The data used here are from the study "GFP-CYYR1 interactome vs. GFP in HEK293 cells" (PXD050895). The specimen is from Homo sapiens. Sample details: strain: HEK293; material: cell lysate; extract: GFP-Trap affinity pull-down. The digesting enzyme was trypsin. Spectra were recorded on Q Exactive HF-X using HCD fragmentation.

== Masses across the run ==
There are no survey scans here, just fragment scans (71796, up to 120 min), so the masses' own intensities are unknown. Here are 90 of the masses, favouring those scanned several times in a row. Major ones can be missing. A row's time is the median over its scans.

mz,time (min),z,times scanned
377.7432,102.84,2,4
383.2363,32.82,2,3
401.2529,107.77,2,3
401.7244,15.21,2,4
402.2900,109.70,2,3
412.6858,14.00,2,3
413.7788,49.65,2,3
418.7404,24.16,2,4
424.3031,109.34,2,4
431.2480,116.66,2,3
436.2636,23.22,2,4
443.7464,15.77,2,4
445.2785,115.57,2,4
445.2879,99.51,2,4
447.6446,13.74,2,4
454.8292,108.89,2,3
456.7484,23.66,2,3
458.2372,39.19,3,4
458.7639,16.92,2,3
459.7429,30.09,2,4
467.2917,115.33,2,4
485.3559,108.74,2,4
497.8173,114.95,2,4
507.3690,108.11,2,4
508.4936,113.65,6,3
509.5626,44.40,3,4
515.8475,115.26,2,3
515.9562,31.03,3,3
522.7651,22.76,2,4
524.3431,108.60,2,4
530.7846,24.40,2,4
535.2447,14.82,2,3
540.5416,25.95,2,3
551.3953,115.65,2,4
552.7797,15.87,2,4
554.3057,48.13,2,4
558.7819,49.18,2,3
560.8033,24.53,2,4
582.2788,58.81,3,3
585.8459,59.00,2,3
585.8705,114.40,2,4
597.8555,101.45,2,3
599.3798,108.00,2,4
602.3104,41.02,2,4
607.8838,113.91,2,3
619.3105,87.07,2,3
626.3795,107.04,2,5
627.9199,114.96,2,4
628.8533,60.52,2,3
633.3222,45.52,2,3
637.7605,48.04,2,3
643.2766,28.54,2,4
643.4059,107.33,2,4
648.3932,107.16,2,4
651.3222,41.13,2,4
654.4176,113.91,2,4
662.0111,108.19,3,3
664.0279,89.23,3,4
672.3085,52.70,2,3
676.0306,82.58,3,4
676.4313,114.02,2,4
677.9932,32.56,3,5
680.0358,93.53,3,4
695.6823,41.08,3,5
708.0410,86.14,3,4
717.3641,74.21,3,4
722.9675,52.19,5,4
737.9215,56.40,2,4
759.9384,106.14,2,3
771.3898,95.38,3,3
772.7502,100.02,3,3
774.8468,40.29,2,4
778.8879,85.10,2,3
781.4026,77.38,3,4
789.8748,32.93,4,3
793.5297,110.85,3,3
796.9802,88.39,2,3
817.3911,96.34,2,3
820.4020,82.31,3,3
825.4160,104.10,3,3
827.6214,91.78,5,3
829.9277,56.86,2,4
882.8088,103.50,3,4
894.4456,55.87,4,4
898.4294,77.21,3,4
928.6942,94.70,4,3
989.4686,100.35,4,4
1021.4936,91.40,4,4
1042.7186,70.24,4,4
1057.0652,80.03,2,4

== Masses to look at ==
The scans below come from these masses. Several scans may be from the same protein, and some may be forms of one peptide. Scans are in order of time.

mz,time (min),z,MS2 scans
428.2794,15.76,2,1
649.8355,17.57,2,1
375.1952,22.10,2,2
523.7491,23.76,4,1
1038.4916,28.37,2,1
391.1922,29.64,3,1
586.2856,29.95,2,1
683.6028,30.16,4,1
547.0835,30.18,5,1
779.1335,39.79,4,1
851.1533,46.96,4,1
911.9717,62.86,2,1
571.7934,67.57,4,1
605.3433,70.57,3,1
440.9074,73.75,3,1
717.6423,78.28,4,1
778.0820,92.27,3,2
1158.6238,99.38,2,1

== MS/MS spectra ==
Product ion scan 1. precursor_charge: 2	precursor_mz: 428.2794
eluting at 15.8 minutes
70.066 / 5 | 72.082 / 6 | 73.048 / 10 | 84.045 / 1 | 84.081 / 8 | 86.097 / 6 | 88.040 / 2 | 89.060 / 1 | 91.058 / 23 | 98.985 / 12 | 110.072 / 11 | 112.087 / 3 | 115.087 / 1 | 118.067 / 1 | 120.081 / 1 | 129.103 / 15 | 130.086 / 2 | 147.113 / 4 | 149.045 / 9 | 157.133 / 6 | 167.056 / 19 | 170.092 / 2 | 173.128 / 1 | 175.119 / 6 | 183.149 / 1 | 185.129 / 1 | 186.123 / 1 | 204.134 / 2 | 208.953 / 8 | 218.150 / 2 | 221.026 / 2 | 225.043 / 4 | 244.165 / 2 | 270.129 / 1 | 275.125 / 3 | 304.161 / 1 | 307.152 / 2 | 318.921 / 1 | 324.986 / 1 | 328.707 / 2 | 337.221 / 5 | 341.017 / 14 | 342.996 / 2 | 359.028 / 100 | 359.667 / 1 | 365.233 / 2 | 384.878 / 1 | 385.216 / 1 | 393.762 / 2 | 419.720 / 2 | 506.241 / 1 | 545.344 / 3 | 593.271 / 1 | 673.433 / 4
Peak annotations: -
Best hit: no peptide assigned

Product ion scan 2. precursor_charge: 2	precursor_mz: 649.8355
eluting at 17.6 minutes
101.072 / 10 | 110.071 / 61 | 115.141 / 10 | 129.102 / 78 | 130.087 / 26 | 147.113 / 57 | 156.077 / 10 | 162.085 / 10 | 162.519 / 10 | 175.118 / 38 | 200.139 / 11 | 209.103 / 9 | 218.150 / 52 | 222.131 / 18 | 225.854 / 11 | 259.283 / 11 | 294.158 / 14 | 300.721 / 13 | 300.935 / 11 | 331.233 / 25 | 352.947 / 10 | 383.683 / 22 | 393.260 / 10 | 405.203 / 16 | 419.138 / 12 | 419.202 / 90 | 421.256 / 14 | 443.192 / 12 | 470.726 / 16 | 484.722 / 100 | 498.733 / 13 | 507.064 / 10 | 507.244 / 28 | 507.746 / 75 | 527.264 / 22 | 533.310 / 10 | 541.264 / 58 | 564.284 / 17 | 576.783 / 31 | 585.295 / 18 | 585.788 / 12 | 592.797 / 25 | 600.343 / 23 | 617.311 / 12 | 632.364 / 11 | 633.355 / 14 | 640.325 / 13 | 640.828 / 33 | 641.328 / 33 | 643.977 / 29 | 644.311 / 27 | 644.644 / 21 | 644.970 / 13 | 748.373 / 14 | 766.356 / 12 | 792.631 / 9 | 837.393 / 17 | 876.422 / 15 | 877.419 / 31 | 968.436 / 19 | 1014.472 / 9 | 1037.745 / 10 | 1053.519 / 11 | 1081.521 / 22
Peak annotations:
101.07  imm. Q
110.07  imm. H
129.10  y1-H2O
130.09  y1-NH3
147.11  y1
200.14  y2-H2O
209.10  int. HA
218.15  y2
331.23  y3
383.68  b7^2+
419.20  b8^2+
484.72  b9^2+
533.31  y5
541.26  b10^2+
576.78  b11^2+
640.83  prec-H2O^2+
641.33  prec-NH3^2+
766.36  b7
837.39  b8
968.44  b9
1053.52  a10
1081.52  b10
Best hit: GGQTREHAMLAK, good
Source protein: Eukaryotic peptide chain release factor GTP-binding subunit ERF3A (GSPT1, P15170) (or a close relative)

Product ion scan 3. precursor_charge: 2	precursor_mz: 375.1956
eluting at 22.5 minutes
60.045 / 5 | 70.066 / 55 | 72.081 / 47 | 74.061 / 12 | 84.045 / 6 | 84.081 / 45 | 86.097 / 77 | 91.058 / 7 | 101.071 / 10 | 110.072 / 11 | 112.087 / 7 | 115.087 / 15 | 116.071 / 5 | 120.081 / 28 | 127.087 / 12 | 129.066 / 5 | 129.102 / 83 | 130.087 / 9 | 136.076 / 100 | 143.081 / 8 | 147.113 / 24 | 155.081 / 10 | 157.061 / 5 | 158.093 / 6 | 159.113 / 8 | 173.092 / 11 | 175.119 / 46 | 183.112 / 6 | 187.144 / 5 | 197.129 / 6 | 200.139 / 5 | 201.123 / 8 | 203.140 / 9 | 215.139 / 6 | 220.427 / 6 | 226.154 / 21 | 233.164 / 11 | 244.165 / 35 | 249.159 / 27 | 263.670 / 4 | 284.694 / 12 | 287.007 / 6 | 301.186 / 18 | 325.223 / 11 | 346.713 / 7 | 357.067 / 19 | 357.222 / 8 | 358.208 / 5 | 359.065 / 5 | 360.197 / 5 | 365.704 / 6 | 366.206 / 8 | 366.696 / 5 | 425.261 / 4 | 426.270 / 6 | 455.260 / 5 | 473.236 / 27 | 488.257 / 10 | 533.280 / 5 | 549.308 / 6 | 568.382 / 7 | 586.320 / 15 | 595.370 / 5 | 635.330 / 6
Peak annotations:
70.07  imm. P
84.08  imm. K-NH3
86.10  imm. L/I
129.10  y1-H2O
130.09  y1-NH3
136.08  imm. Y
147.11  y1
226.15  y2-H2O
244.17  y2
249.16  a2
301.19  y3
473.24  y5
586.32  y6
Best hit: YLGDGPK, firm
Source protein: 26S proteasome regulatory subunit 4 (PSMC1, P62191)

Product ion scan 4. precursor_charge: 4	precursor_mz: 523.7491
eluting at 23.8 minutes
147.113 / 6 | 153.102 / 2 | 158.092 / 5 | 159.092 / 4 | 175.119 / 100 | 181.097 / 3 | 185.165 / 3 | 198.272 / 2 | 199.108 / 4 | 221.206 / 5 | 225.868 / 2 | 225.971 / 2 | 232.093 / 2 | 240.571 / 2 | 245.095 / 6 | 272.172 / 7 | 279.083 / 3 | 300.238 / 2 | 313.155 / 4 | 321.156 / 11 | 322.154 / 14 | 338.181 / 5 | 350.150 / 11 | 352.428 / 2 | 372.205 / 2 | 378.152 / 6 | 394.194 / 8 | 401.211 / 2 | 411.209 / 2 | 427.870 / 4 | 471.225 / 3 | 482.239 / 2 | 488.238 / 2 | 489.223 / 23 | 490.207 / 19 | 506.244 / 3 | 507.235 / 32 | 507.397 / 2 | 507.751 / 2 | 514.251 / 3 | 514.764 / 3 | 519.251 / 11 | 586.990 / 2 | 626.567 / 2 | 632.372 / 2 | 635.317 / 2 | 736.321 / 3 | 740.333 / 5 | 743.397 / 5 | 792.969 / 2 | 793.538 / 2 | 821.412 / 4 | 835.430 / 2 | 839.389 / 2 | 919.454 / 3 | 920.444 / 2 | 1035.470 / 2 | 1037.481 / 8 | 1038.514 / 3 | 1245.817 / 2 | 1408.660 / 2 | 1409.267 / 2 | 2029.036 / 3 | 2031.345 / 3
Peak annotations:
158.09  y1-NH3
175.12  y1
272.17  y2
313.16  y5^2+
401.21  y3
427.87  y11^3+
507.75  prec-CH4SO^4+
519.25  y9^2+
740.33  y6
839.39  y7
1037.48  y9
Best hit: AGPAKEQEPM[Oxidation]PTVDSHEPR, good
Source protein: Jupiter microtubule associated homolog 2 (JPT2, Q9H910)

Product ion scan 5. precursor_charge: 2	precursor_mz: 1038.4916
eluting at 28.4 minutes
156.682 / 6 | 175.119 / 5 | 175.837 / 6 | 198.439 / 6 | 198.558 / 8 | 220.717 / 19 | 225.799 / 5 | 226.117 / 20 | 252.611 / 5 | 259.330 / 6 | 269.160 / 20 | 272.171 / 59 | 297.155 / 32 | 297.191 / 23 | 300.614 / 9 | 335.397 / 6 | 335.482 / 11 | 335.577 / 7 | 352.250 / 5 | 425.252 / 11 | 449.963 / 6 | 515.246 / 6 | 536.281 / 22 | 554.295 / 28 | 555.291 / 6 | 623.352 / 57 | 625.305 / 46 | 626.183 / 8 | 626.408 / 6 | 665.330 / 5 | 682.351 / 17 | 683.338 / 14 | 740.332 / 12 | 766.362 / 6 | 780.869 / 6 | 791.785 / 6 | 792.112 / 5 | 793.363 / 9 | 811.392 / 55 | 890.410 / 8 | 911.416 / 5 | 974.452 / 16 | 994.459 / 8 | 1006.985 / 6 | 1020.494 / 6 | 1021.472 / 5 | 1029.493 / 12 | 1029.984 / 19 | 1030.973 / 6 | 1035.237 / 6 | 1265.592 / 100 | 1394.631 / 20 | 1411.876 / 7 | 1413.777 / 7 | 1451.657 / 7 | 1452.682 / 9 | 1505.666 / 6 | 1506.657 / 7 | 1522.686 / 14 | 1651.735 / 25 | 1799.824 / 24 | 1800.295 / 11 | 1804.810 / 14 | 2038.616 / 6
Relative to scan 4, the neutral mass is about 16.00 Da lighter. Recurring here: scan 4's y1, y2 and y6.
Peak annotations:
175.12  y1
226.12  b3
269.16  a4
272.17  y2
297.16  b4
297.19  int. PAK
425.25  b5
515.25  int. KEQE
536.28  b6-H2O
554.30  b6
625.31  y5
665.33  b7-NH3
682.35  b7
683.34  int. PAKEQE
740.33  y6
811.39  b8
890.41  y15^2+
974.45  y17^2+
994.46  y18-NH3^2+
1021.47  b10-H2O
1029.49  prec-H2O^2+
1029.98  prec-NH3^2+
1265.59  y11
1394.63  y12
1505.67  y13-NH3
1506.66  y13-NH3 13C
1522.69  y13
1651.74  y14
1804.81  b17
Best hit: AGPAKEQEPMPTVDSHEPR, firm
Source protein: Jupiter microtubule associated homolog 2 (JPT2, Q9H910)

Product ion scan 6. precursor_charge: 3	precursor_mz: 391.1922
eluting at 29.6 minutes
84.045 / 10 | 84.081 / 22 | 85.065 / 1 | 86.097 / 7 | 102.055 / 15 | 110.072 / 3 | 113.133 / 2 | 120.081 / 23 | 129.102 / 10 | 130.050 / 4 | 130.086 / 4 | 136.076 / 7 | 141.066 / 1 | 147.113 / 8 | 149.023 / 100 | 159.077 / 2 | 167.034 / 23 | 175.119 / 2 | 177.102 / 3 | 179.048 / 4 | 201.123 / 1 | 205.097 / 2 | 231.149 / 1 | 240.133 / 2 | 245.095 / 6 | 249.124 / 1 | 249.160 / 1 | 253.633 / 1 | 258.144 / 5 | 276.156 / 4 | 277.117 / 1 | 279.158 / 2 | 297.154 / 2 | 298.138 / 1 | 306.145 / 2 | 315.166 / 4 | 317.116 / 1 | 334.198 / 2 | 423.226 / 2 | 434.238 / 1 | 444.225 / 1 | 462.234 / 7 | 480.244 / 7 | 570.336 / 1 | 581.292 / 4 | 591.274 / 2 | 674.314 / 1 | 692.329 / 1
Peak annotations:
84.05  imm. E-H2O
84.08  imm. K-NH3
102.06  imm. E
120.08  imm. F
129.10  y1-H2O
130.09  y1-NH3
147.11  y1
258.14  y2-H2O
276.16  y2
297.15  b3-H2O
298.14  b3-NH3
306.15  int. TGF
315.17  b3
423.23  y3
434.24  a4
444.23  b4-H2O
462.23  b4
480.24  y4
581.29  y5
591.27  b5
674.31  b6-H2O
692.33  b6
Best hit: KGEFETGFEK, firm
Source protein: Eukaryotic peptide chain release factor GTP-binding subunit ERF3A (GSPT1, P15170) (or a close relative)

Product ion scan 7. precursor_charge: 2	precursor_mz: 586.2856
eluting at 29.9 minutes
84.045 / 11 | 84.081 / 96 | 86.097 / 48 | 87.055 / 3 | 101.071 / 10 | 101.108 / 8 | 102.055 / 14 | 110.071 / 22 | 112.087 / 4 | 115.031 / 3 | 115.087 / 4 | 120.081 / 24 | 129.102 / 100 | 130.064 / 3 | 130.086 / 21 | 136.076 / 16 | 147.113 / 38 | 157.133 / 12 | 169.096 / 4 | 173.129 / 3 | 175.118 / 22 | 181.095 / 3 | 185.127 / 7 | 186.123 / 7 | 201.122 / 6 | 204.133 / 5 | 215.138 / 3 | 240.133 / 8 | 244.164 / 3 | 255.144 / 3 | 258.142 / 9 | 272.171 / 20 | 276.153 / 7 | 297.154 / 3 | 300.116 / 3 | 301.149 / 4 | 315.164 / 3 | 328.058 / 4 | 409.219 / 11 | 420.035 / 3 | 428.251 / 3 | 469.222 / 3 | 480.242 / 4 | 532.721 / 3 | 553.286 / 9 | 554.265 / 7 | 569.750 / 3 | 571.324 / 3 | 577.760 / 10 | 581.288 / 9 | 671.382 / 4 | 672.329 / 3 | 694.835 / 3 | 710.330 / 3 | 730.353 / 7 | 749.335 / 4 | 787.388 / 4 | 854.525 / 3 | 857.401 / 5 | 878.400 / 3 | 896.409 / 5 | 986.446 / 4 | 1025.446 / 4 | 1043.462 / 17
The same neutral mass as scan 6, in a different charge state and at about the same time. Shared peaks include that scan's b3, y1, y2, y4 and y5.
Peak annotations:
84.05  imm. E-H2O
84.08  imm. K-NH3
101.11  a1
102.06  imm. E
120.08  imm. F
129.10  y1-H2O
130.09  y1-NH3
147.11  y1
169.10  b2-NH3
186.12  b2
258.14  y2-H2O
276.15  y2
297.15  b3-H2O
315.16  b3
480.24  y4
577.76  prec-NH3^2+
581.29  y5
710.33  y6
749.34  b7
857.40  y7
878.40  b8-H2O
896.41  b8
986.45  y8
1025.45  b9
1043.46  y9
Best hit: KGEFETGFEK, firm
Source protein: Eukaryotic peptide chain release factor GTP-binding subunit ERF3A (GSPT1, P15170) (or a close relative)

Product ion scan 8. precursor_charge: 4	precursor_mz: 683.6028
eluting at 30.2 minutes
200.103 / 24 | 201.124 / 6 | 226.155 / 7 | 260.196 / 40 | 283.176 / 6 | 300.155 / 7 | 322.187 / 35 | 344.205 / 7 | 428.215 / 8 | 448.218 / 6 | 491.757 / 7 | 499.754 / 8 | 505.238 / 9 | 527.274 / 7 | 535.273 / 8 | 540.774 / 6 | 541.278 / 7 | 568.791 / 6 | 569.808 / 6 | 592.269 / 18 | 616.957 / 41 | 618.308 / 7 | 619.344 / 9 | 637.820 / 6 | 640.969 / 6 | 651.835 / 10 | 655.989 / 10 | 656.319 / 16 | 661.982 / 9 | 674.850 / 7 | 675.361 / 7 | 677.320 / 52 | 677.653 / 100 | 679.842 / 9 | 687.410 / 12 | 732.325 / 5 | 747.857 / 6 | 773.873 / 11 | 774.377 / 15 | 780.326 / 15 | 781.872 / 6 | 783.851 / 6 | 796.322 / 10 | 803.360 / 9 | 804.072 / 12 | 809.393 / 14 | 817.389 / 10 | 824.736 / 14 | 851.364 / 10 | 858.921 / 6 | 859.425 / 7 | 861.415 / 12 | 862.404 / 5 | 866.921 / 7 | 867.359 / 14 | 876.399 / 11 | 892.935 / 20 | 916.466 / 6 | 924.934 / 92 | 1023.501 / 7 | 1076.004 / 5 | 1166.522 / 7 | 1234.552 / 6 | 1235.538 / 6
Peak annotations:
260.20  y2
322.19  b3
344.21  y6^2+
569.81  b10^2+
619.34  b11^2+
747.86  y13^2+
804.07  y21^3+
824.74  b22^3+
1234.55  y11
Best hit: LAHPNKPKDHVFLCEGEEPKSDLK, good
Source protein: Jupiter microtubule associated homolog 2 (JPT2, Q9H910)

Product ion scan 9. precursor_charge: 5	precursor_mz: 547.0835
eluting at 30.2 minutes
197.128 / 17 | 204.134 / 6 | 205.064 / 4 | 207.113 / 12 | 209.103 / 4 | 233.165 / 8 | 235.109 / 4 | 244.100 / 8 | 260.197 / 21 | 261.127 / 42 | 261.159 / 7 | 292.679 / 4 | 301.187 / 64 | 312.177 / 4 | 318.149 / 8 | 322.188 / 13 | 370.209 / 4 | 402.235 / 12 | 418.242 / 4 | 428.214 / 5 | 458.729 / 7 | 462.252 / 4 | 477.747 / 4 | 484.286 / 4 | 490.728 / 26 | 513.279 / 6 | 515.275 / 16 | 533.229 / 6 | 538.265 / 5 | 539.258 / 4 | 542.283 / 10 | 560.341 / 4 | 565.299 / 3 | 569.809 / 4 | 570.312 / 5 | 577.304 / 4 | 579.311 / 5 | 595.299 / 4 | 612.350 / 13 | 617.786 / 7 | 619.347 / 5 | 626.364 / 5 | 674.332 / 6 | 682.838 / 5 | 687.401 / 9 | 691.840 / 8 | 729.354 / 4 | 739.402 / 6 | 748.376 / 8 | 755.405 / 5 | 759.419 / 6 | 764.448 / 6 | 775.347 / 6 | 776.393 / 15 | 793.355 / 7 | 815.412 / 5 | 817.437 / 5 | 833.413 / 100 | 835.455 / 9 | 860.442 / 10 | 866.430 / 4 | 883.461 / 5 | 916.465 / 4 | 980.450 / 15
The same neutral mass as scan 8, in a different charge state and at about the same time. The peaks in common include that scan's b3, b10^2+, b11^2+ and y2.
Peak annotations:
260.20  y2
322.19  b3
462.25  y4
515.28  b5-H2O
569.81  b10^2+
570.31  b10^2+ 13C
577.30  b15^3+
617.79  y11^2+
619.35  b11^2+
674.33  y12^2+
687.40  y6
Best hit: LAHPNKPKDHVFLCEGEEPKSDLK, good
Source protein: Jupiter microtubule associated homolog 2 (JPT2, Q9H910)

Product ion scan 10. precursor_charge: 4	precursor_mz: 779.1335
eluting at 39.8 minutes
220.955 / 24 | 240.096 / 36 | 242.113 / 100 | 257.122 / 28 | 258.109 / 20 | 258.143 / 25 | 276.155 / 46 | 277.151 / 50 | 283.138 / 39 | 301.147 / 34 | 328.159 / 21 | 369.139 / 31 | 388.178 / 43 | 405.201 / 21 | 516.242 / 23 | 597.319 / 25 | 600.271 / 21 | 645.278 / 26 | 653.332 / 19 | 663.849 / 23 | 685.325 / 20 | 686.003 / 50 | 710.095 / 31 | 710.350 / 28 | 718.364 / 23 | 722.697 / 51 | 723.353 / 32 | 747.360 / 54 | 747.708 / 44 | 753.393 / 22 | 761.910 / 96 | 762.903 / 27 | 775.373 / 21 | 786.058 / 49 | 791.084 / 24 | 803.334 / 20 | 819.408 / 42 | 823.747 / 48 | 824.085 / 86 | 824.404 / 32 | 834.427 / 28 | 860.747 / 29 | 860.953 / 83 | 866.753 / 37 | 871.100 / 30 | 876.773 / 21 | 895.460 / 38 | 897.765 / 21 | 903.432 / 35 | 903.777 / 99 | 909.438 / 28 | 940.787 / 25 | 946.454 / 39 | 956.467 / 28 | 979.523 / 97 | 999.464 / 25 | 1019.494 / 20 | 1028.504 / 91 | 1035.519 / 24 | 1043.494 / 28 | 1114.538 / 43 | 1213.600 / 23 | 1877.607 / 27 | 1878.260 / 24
Peak annotations:
242.11  b3-H2O
257.12  int. QQ
258.14  y2-H2O
276.16  y2
283.14  int. TAQ-H2O
301.15  int. TAQ
328.16  int. AQQ
388.18  b4
405.20  y3
516.24  b5
645.28  b6
663.85  y12^2+
686.00  y19^3+
718.36  y6
747.36  b15-H3PO4^2+
747.71  y21^3+
753.39  y14-NH3^2+
761.91  y14^2+
786.06  y22^3+
819.41  y7
823.75  y23^3+
824.09  y23^3+ 13C
860.95  y16^2+
866.75  y24^3+
895.46  y17-H3PO4^2+
903.78  b26^3+
909.44  y25^3+
956.47  y8
979.52  y19-H3PO4^2+
1019.49  y19-H2O^2+
1028.50  y19^2+
1043.49  y9
1114.54  y10
1213.60  y11
Best hit: STAQQELDGKPAS[Phospho]PTPVIVASHTANKEEK, firm
Source protein: Coatomer subunit beta' (COPB2, P35606)

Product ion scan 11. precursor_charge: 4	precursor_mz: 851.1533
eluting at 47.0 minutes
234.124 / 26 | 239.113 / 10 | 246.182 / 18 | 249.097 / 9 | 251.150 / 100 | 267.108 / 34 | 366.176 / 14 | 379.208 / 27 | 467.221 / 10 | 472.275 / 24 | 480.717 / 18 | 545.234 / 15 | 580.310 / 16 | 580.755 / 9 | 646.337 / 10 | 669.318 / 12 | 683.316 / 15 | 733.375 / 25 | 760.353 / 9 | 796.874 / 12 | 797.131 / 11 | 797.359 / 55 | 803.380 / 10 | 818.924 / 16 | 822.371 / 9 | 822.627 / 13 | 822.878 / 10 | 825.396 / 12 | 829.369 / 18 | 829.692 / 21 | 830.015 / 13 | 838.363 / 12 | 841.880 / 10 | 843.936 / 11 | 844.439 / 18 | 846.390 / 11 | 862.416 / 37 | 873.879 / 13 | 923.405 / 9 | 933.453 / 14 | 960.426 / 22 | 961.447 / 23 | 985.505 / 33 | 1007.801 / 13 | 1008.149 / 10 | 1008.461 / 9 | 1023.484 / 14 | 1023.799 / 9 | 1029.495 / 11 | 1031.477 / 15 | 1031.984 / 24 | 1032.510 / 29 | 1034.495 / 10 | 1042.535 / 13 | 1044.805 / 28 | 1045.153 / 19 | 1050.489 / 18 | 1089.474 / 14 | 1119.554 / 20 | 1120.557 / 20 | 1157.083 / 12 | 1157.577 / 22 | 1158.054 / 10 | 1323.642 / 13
Peak annotations:
239.11  a2
249.10  b2-H2O
267.11  b2
366.18  b3
467.22  b4
480.72  b8^2+
545.23  b9^2+
580.31  b5
580.76  b10^2+
683.32  b6
797.36  b7
843.94  y14^2+
844.44  y14^2+ 13C
933.45  b25^3+
960.43  b8
985.51  y17^2+
1042.54  y18^2+
1089.47  b9
1157.08  y21^2+
1157.58  y10
Best hit: HEVTICNYEASANPADHRVHQVTPQTHFIS, good
Source protein: PITH domain-containing protein 1 (PITHD1, Q9GZP4)

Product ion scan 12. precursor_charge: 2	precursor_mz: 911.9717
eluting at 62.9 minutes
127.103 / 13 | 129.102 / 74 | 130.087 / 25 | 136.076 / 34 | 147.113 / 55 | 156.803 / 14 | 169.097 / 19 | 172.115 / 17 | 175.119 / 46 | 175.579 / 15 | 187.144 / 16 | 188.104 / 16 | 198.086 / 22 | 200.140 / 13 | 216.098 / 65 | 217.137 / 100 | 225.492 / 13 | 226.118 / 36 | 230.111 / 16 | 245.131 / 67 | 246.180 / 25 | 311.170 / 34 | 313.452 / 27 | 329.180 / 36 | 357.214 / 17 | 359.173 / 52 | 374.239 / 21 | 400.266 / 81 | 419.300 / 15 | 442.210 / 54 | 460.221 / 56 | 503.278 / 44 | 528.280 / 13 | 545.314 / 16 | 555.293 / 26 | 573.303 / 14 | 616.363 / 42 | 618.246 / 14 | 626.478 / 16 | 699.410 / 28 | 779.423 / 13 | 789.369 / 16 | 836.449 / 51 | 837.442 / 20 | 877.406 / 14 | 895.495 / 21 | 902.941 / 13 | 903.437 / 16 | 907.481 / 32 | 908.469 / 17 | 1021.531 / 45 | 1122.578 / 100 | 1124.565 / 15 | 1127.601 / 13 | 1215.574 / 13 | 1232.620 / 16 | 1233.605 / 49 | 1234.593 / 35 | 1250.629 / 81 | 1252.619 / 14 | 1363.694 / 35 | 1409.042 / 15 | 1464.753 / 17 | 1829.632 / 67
Peak annotations:
129.10  y1-H2O
130.09  y1-NH3
136.08  imm. Y
147.11  y1
188.10  int. NT-CO
198.09  int. NT-H2O
216.10  int. NT
217.14  a2
230.11  int. QT
245.13  b2
246.18  y2
311.17  int. LNT-H2O
329.18  int. LNT
357.21  y3-NH3
359.17  b3
374.24  y3
442.21  b4-H2O
460.22  b4
503.28  y4
555.29  b5-H2O
573.30  b5
616.36  y5
779.42  y6
836.45  y7
837.44  y15-H2O^2+
907.48  y8
1021.53  y9
1122.58  y10
1232.62  y11-H2O
1233.61  y11-NH3
1250.63  y11
1464.75  y13
Best hit: MLNTLQTNAGYLEQVK, firm
Source protein: Folylpolyglutamate synthase, mitochondrial (FPGS, Q05932)

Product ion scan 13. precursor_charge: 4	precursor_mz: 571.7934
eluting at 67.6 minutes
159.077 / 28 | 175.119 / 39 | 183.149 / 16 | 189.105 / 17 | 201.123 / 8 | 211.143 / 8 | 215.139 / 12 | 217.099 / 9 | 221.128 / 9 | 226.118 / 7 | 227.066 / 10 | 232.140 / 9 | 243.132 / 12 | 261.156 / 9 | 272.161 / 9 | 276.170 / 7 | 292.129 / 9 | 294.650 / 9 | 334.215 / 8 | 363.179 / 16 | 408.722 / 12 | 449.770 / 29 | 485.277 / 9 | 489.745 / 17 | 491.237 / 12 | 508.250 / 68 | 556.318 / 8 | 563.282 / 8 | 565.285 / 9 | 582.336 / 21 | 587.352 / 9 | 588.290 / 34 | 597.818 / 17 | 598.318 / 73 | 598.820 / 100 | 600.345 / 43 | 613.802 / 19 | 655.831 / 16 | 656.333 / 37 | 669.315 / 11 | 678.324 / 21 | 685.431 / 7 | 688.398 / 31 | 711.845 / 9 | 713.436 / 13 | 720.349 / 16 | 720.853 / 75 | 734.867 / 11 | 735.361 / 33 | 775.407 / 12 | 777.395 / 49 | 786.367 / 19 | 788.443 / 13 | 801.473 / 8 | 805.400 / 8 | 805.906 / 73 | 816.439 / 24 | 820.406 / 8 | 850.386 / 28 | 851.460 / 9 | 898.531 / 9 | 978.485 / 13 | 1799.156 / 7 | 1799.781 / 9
Peak annotations:
175.12  y1
232.14  y2
272.16  int. GTI
294.65  y5^2+
363.18  y3
408.72  b8^2+
489.75  y8^2+
491.24  y4
563.28  y9^2+
582.34  b6-H2O
588.29  y5
600.35  b6
613.80  y10^2+
669.32  y11-H2O^2+
678.32  y11^2+
685.43  a7
713.44  b7
734.87  y12^2+
735.36  y6
775.41  b14^2+
786.37  y13^2+
788.44  a8
816.44  b8
850.39  y7
978.49  y8
Best hit: LRTAGTICLETFKDFPQMGR, firm
Source protein: Eukaryotic peptide chain release factor GTP-binding subunit ERF3A (GSPT1, P15170) (or a close relative)

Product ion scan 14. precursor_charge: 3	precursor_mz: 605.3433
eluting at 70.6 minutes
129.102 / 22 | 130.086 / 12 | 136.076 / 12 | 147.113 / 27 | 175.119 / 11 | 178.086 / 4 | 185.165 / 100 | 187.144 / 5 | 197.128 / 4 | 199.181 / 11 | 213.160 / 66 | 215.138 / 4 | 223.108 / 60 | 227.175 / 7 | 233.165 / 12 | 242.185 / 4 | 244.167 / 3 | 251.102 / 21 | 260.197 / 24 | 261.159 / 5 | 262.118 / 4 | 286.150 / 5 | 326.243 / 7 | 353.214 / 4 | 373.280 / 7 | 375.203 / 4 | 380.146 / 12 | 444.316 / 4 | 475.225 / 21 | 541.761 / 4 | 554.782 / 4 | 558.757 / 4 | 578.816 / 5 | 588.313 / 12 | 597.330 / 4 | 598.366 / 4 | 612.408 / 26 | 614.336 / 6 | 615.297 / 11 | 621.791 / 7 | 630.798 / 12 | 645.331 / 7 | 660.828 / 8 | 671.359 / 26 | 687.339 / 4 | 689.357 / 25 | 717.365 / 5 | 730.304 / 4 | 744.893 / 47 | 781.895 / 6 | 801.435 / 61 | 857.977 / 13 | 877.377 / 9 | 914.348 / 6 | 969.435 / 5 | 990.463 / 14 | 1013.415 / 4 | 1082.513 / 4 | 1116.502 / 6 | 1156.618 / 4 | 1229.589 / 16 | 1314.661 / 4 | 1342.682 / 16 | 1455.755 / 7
Peak annotations:
129.10  y1-H2O
130.09  y1-NH3
147.11  y1
185.17  a2
187.14  y3^2+
199.18  int. LL-CO
213.16  b2
227.18  int. LL
233.17  int. LF-CO
242.19  y2-H2O
260.20  y2
261.16  int. LF
262.12  int. FN
326.24  b3
373.28  y3
375.20  int. LFN
444.32  y4
578.82  y11^2+
612.41  y6
614.34  y12^2+
671.36  y13^2+
744.89  y14^2+
801.44  y15^2+
857.98  y16^2+
Best hit: VLLFNATGDRDPAALLK, firm
Source protein: Folylpolyglutamate synthase, mitochondrial (FPGS, Q05932)

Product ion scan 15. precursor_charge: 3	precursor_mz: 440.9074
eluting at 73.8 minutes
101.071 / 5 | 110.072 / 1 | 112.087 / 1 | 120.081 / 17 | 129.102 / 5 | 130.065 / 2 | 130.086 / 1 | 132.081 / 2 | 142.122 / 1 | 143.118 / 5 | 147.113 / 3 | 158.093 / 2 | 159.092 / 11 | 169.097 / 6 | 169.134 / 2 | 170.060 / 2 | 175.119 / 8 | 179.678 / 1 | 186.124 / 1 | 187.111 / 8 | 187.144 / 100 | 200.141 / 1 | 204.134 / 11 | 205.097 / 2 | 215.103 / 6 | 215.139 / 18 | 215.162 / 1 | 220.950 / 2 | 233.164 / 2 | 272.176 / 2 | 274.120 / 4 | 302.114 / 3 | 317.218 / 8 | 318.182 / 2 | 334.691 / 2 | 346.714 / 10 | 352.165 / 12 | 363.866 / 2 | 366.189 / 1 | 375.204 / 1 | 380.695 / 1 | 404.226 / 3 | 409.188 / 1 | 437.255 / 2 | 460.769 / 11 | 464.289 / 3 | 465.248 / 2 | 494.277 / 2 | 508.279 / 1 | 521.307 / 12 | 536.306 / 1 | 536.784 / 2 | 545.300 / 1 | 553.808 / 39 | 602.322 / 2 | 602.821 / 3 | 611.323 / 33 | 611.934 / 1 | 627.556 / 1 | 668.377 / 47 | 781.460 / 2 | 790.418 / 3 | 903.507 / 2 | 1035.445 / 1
Peak annotations:
112.09  imm. R-NH3
120.08  imm. F
158.09  y1-NH3
159.09  imm. W
175.12  y1
215.10  b2
346.71  y5^2+
404.23  y6^2+
460.77  y7^2+
545.30  y8-NH3^2+
553.81  y8^2+
602.32  y9-H2O^2+
611.32  y9^2+
790.42  y6-NH3
903.51  y7-NH3
Best hit: VDWLDRLTFR, firm
Source protein: Phosphatidylinositol 3-kinase catalytic subunit type 3 (PIK3C3, Q8NEB9)
Apparently also in the isolation window: TLFGFLGK (2+, m/z 441.76): y1 147.11, y2 204.13, b2 215.14, y3 317.22, y4 464.29, y5 521.31, y6 668.38, y7 781.46

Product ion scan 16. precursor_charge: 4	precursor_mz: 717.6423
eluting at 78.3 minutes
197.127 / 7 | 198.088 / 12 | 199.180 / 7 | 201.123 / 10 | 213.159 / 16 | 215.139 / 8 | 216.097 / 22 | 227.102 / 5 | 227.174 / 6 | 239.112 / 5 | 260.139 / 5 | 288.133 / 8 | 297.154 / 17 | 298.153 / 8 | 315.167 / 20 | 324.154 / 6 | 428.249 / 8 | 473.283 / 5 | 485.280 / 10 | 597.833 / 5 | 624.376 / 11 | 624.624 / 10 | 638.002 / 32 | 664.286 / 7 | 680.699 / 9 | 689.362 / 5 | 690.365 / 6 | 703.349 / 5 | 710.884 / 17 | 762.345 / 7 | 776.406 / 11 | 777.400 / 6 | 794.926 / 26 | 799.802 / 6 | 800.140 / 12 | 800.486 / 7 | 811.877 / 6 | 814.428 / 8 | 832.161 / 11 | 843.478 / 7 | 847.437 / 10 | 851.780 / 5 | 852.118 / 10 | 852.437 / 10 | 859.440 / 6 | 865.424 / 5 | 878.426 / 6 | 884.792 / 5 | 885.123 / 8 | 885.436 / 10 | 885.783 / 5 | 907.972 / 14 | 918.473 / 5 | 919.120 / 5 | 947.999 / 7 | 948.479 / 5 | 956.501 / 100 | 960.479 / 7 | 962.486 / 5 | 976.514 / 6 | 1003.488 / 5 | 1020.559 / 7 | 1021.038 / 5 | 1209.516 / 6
Peak annotations:
197.13  int. LT-H2O
198.09  b2-H2O
199.18  int. LL-CO
201.12  int. TV
213.16  int. VL
215.14  int. LT
216.10  b2
227.10  int. PE
227.17  int. LL
260.14  int. TW-CO
288.13  int. TW
297.15  b3-H2O
315.17  b3
324.15  int. PPE
428.25  b4
597.83  y9^2+
624.38  b6-H2O
638.00  y16^3+
680.70  y17^3+
710.88  y11^2+
776.41  y19^3+
794.93  y13^2+
859.44  y14^2+
907.97  y15^2+
956.50  y16^2+
Best hit: NTVLLTWKPPEPAPETPFIYRLER, good
Source protein: Obscurin-like protein 1 (OBSL1, O75147)

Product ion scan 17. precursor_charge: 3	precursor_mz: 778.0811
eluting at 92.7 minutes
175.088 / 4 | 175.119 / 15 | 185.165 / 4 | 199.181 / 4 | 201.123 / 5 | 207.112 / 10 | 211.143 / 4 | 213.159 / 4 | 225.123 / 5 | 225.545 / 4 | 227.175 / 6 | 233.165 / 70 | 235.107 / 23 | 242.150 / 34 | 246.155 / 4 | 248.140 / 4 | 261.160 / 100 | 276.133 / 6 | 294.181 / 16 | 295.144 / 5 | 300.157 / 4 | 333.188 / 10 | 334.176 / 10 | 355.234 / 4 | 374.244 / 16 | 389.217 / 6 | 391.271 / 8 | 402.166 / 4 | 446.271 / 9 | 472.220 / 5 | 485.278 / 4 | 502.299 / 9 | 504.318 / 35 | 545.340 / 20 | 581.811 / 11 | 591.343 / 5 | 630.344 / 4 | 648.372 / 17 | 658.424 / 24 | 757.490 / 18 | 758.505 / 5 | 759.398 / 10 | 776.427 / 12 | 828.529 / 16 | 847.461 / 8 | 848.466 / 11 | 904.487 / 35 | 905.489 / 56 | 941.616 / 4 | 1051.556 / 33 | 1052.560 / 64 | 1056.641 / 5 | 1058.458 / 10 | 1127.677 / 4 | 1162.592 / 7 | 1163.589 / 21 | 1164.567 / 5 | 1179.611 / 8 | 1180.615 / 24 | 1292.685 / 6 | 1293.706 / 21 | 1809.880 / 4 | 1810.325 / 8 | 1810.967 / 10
Peak annotations:
175.12  y1
207.11  a2
235.11  b2
246.16  y2
333.19  y3
334.18  b3
446.27  y4
545.34  y5
658.42  y6
757.49  y7
828.53  y8
941.62  y9
1056.64  y10
1127.68  y11
Best hit: SFVPNM[Oxidation]IGGASQADLAVLVISAR, firm
Source protein: Eukaryotic peptide chain release factor GTP-binding subunit ERF3A (GSPT1, P15170) (or a close relative)

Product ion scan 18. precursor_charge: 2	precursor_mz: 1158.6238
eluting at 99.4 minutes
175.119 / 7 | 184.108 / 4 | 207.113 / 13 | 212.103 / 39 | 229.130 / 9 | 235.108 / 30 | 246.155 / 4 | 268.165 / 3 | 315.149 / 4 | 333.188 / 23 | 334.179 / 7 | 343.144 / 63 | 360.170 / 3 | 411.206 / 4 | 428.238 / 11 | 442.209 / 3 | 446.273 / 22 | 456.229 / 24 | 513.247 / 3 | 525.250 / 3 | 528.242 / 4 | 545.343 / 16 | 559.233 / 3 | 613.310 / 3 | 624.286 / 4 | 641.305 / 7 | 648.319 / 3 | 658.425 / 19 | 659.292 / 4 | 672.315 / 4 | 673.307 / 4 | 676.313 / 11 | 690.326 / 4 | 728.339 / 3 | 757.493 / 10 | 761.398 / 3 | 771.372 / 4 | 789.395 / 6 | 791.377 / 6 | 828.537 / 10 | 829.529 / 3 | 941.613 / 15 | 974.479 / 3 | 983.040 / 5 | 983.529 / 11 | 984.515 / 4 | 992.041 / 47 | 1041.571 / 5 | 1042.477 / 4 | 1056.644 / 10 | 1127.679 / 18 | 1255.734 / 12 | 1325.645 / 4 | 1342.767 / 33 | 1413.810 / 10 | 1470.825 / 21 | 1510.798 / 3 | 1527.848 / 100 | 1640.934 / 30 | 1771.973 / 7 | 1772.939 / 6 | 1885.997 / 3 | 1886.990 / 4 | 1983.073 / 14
Relative to scan 17, this peptide measures about 15.99 Da lighter. Shared peaks include scan 17's y4, y5, y6, y7, y8, y9, y10 and y11.
Peak annotations:
175.12  y1
184.11  int. PN-CO
207.11  a2
212.10  int. PN
229.13  y2-NH3
235.11  b2
246.16  y2
333.19  y3
334.18  b3
343.14  int. PNM
442.21  int. VPNM
446.27  y4
456.23  int. PNMI
513.25  int. PNMIG
528.24  b5-NH3
545.34  y5
648.32  a6
658.43  y6
659.29  b6-NH3
676.31  b6
757.49  y7
761.40  a7
789.40  b7
828.54  y8
941.61  y9
974.48  b10
983.04  y20-H2O^2+
983.53  y20-NH3^2+
992.04  y20^2+
1041.57  y21^2+
1056.64  y10
1127.68  y11
1255.73  y12
1342.77  y13
1413.81  y14
1470.83  y15
1527.85  y16
1640.93  y17
1771.97  y18
1886.00  y19
1886.99  y19 13C
1983.07  y20
Best hit: SFVPNMIGGASQADLAVLVISAR, firm
Source protein: Eukaryotic peptide chain release factor GTP-binding subunit ERF3A (GSPT1, P15170) (or a close relative)

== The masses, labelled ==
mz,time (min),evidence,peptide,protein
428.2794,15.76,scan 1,not assigned,-
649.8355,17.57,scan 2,GGQTREHAMLAK,GSPT1 (or a close relative)
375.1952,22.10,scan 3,YLGDGPK,PSMC1
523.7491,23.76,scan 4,AGPAKEQEPM[Oxidation]PTVDSHEPR,JPT2
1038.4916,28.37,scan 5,AGPAKEQEPMPTVDSHEPR,JPT2
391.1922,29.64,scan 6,KGEFETGFEK,GSPT1 (or a close relative)
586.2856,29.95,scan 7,KGEFETGFEK,GSPT1 (or a close relative)
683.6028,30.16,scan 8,LAHPNKPKDHVFLCEGEEPKSDLK,JPT2
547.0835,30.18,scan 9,LAHPNKPKDHVFLCEGEEPKSDLK,JPT2
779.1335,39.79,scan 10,STAQQELDGKPAS[Phospho]PTPVIVASHTANKEEK,COPB2
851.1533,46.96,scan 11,HEVTICNYEASANPADHRVHQVTPQTHFIS,PITHD1
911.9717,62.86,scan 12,MLNTLQTNAGYLEQVK,FPGS
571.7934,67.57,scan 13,LRTAGTICLETFKDFPQMGR,GSPT1 (or a close relative)
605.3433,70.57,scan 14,VLLFNATGDRDPAALLK,FPGS
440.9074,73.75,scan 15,VDWLDRLTFR,PIK3C3
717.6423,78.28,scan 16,NTVLLTWKPPEPAPETPFIYRLER,OBSL1
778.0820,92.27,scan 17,SFVPNM[Oxidation]IGGASQADLAVLVISAR,GSPT1 (or a close relative)
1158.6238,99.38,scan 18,SFVPNMIGGASQADLAVLVISAR,GSPT1 (or a close relative)

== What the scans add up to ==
- Scans 2, 6, 7, 13, 17 and 18: 4 peptides of Eukaryotic peptide chain release factor GTP-binding subunit ERF3A (GSPT1, P15170). These scans cover residues 164-208 and 457-476 of its 499 residues. Each could also come from a close relative.
- Scans 4, 5, 8 and 9: 2 peptides of Jupiter microtubule associated homolog 2 (JPT2, Q9H910). These scans cover residues 105-128 and 148-166 of its 190 residues.
- Scans 12 and 14: 2 peptides of Folylpolyglutamate synthase, mitochondrial (FPGS, Q05932). These scans cover residues 51-66 and 410-426 of its 587 residues.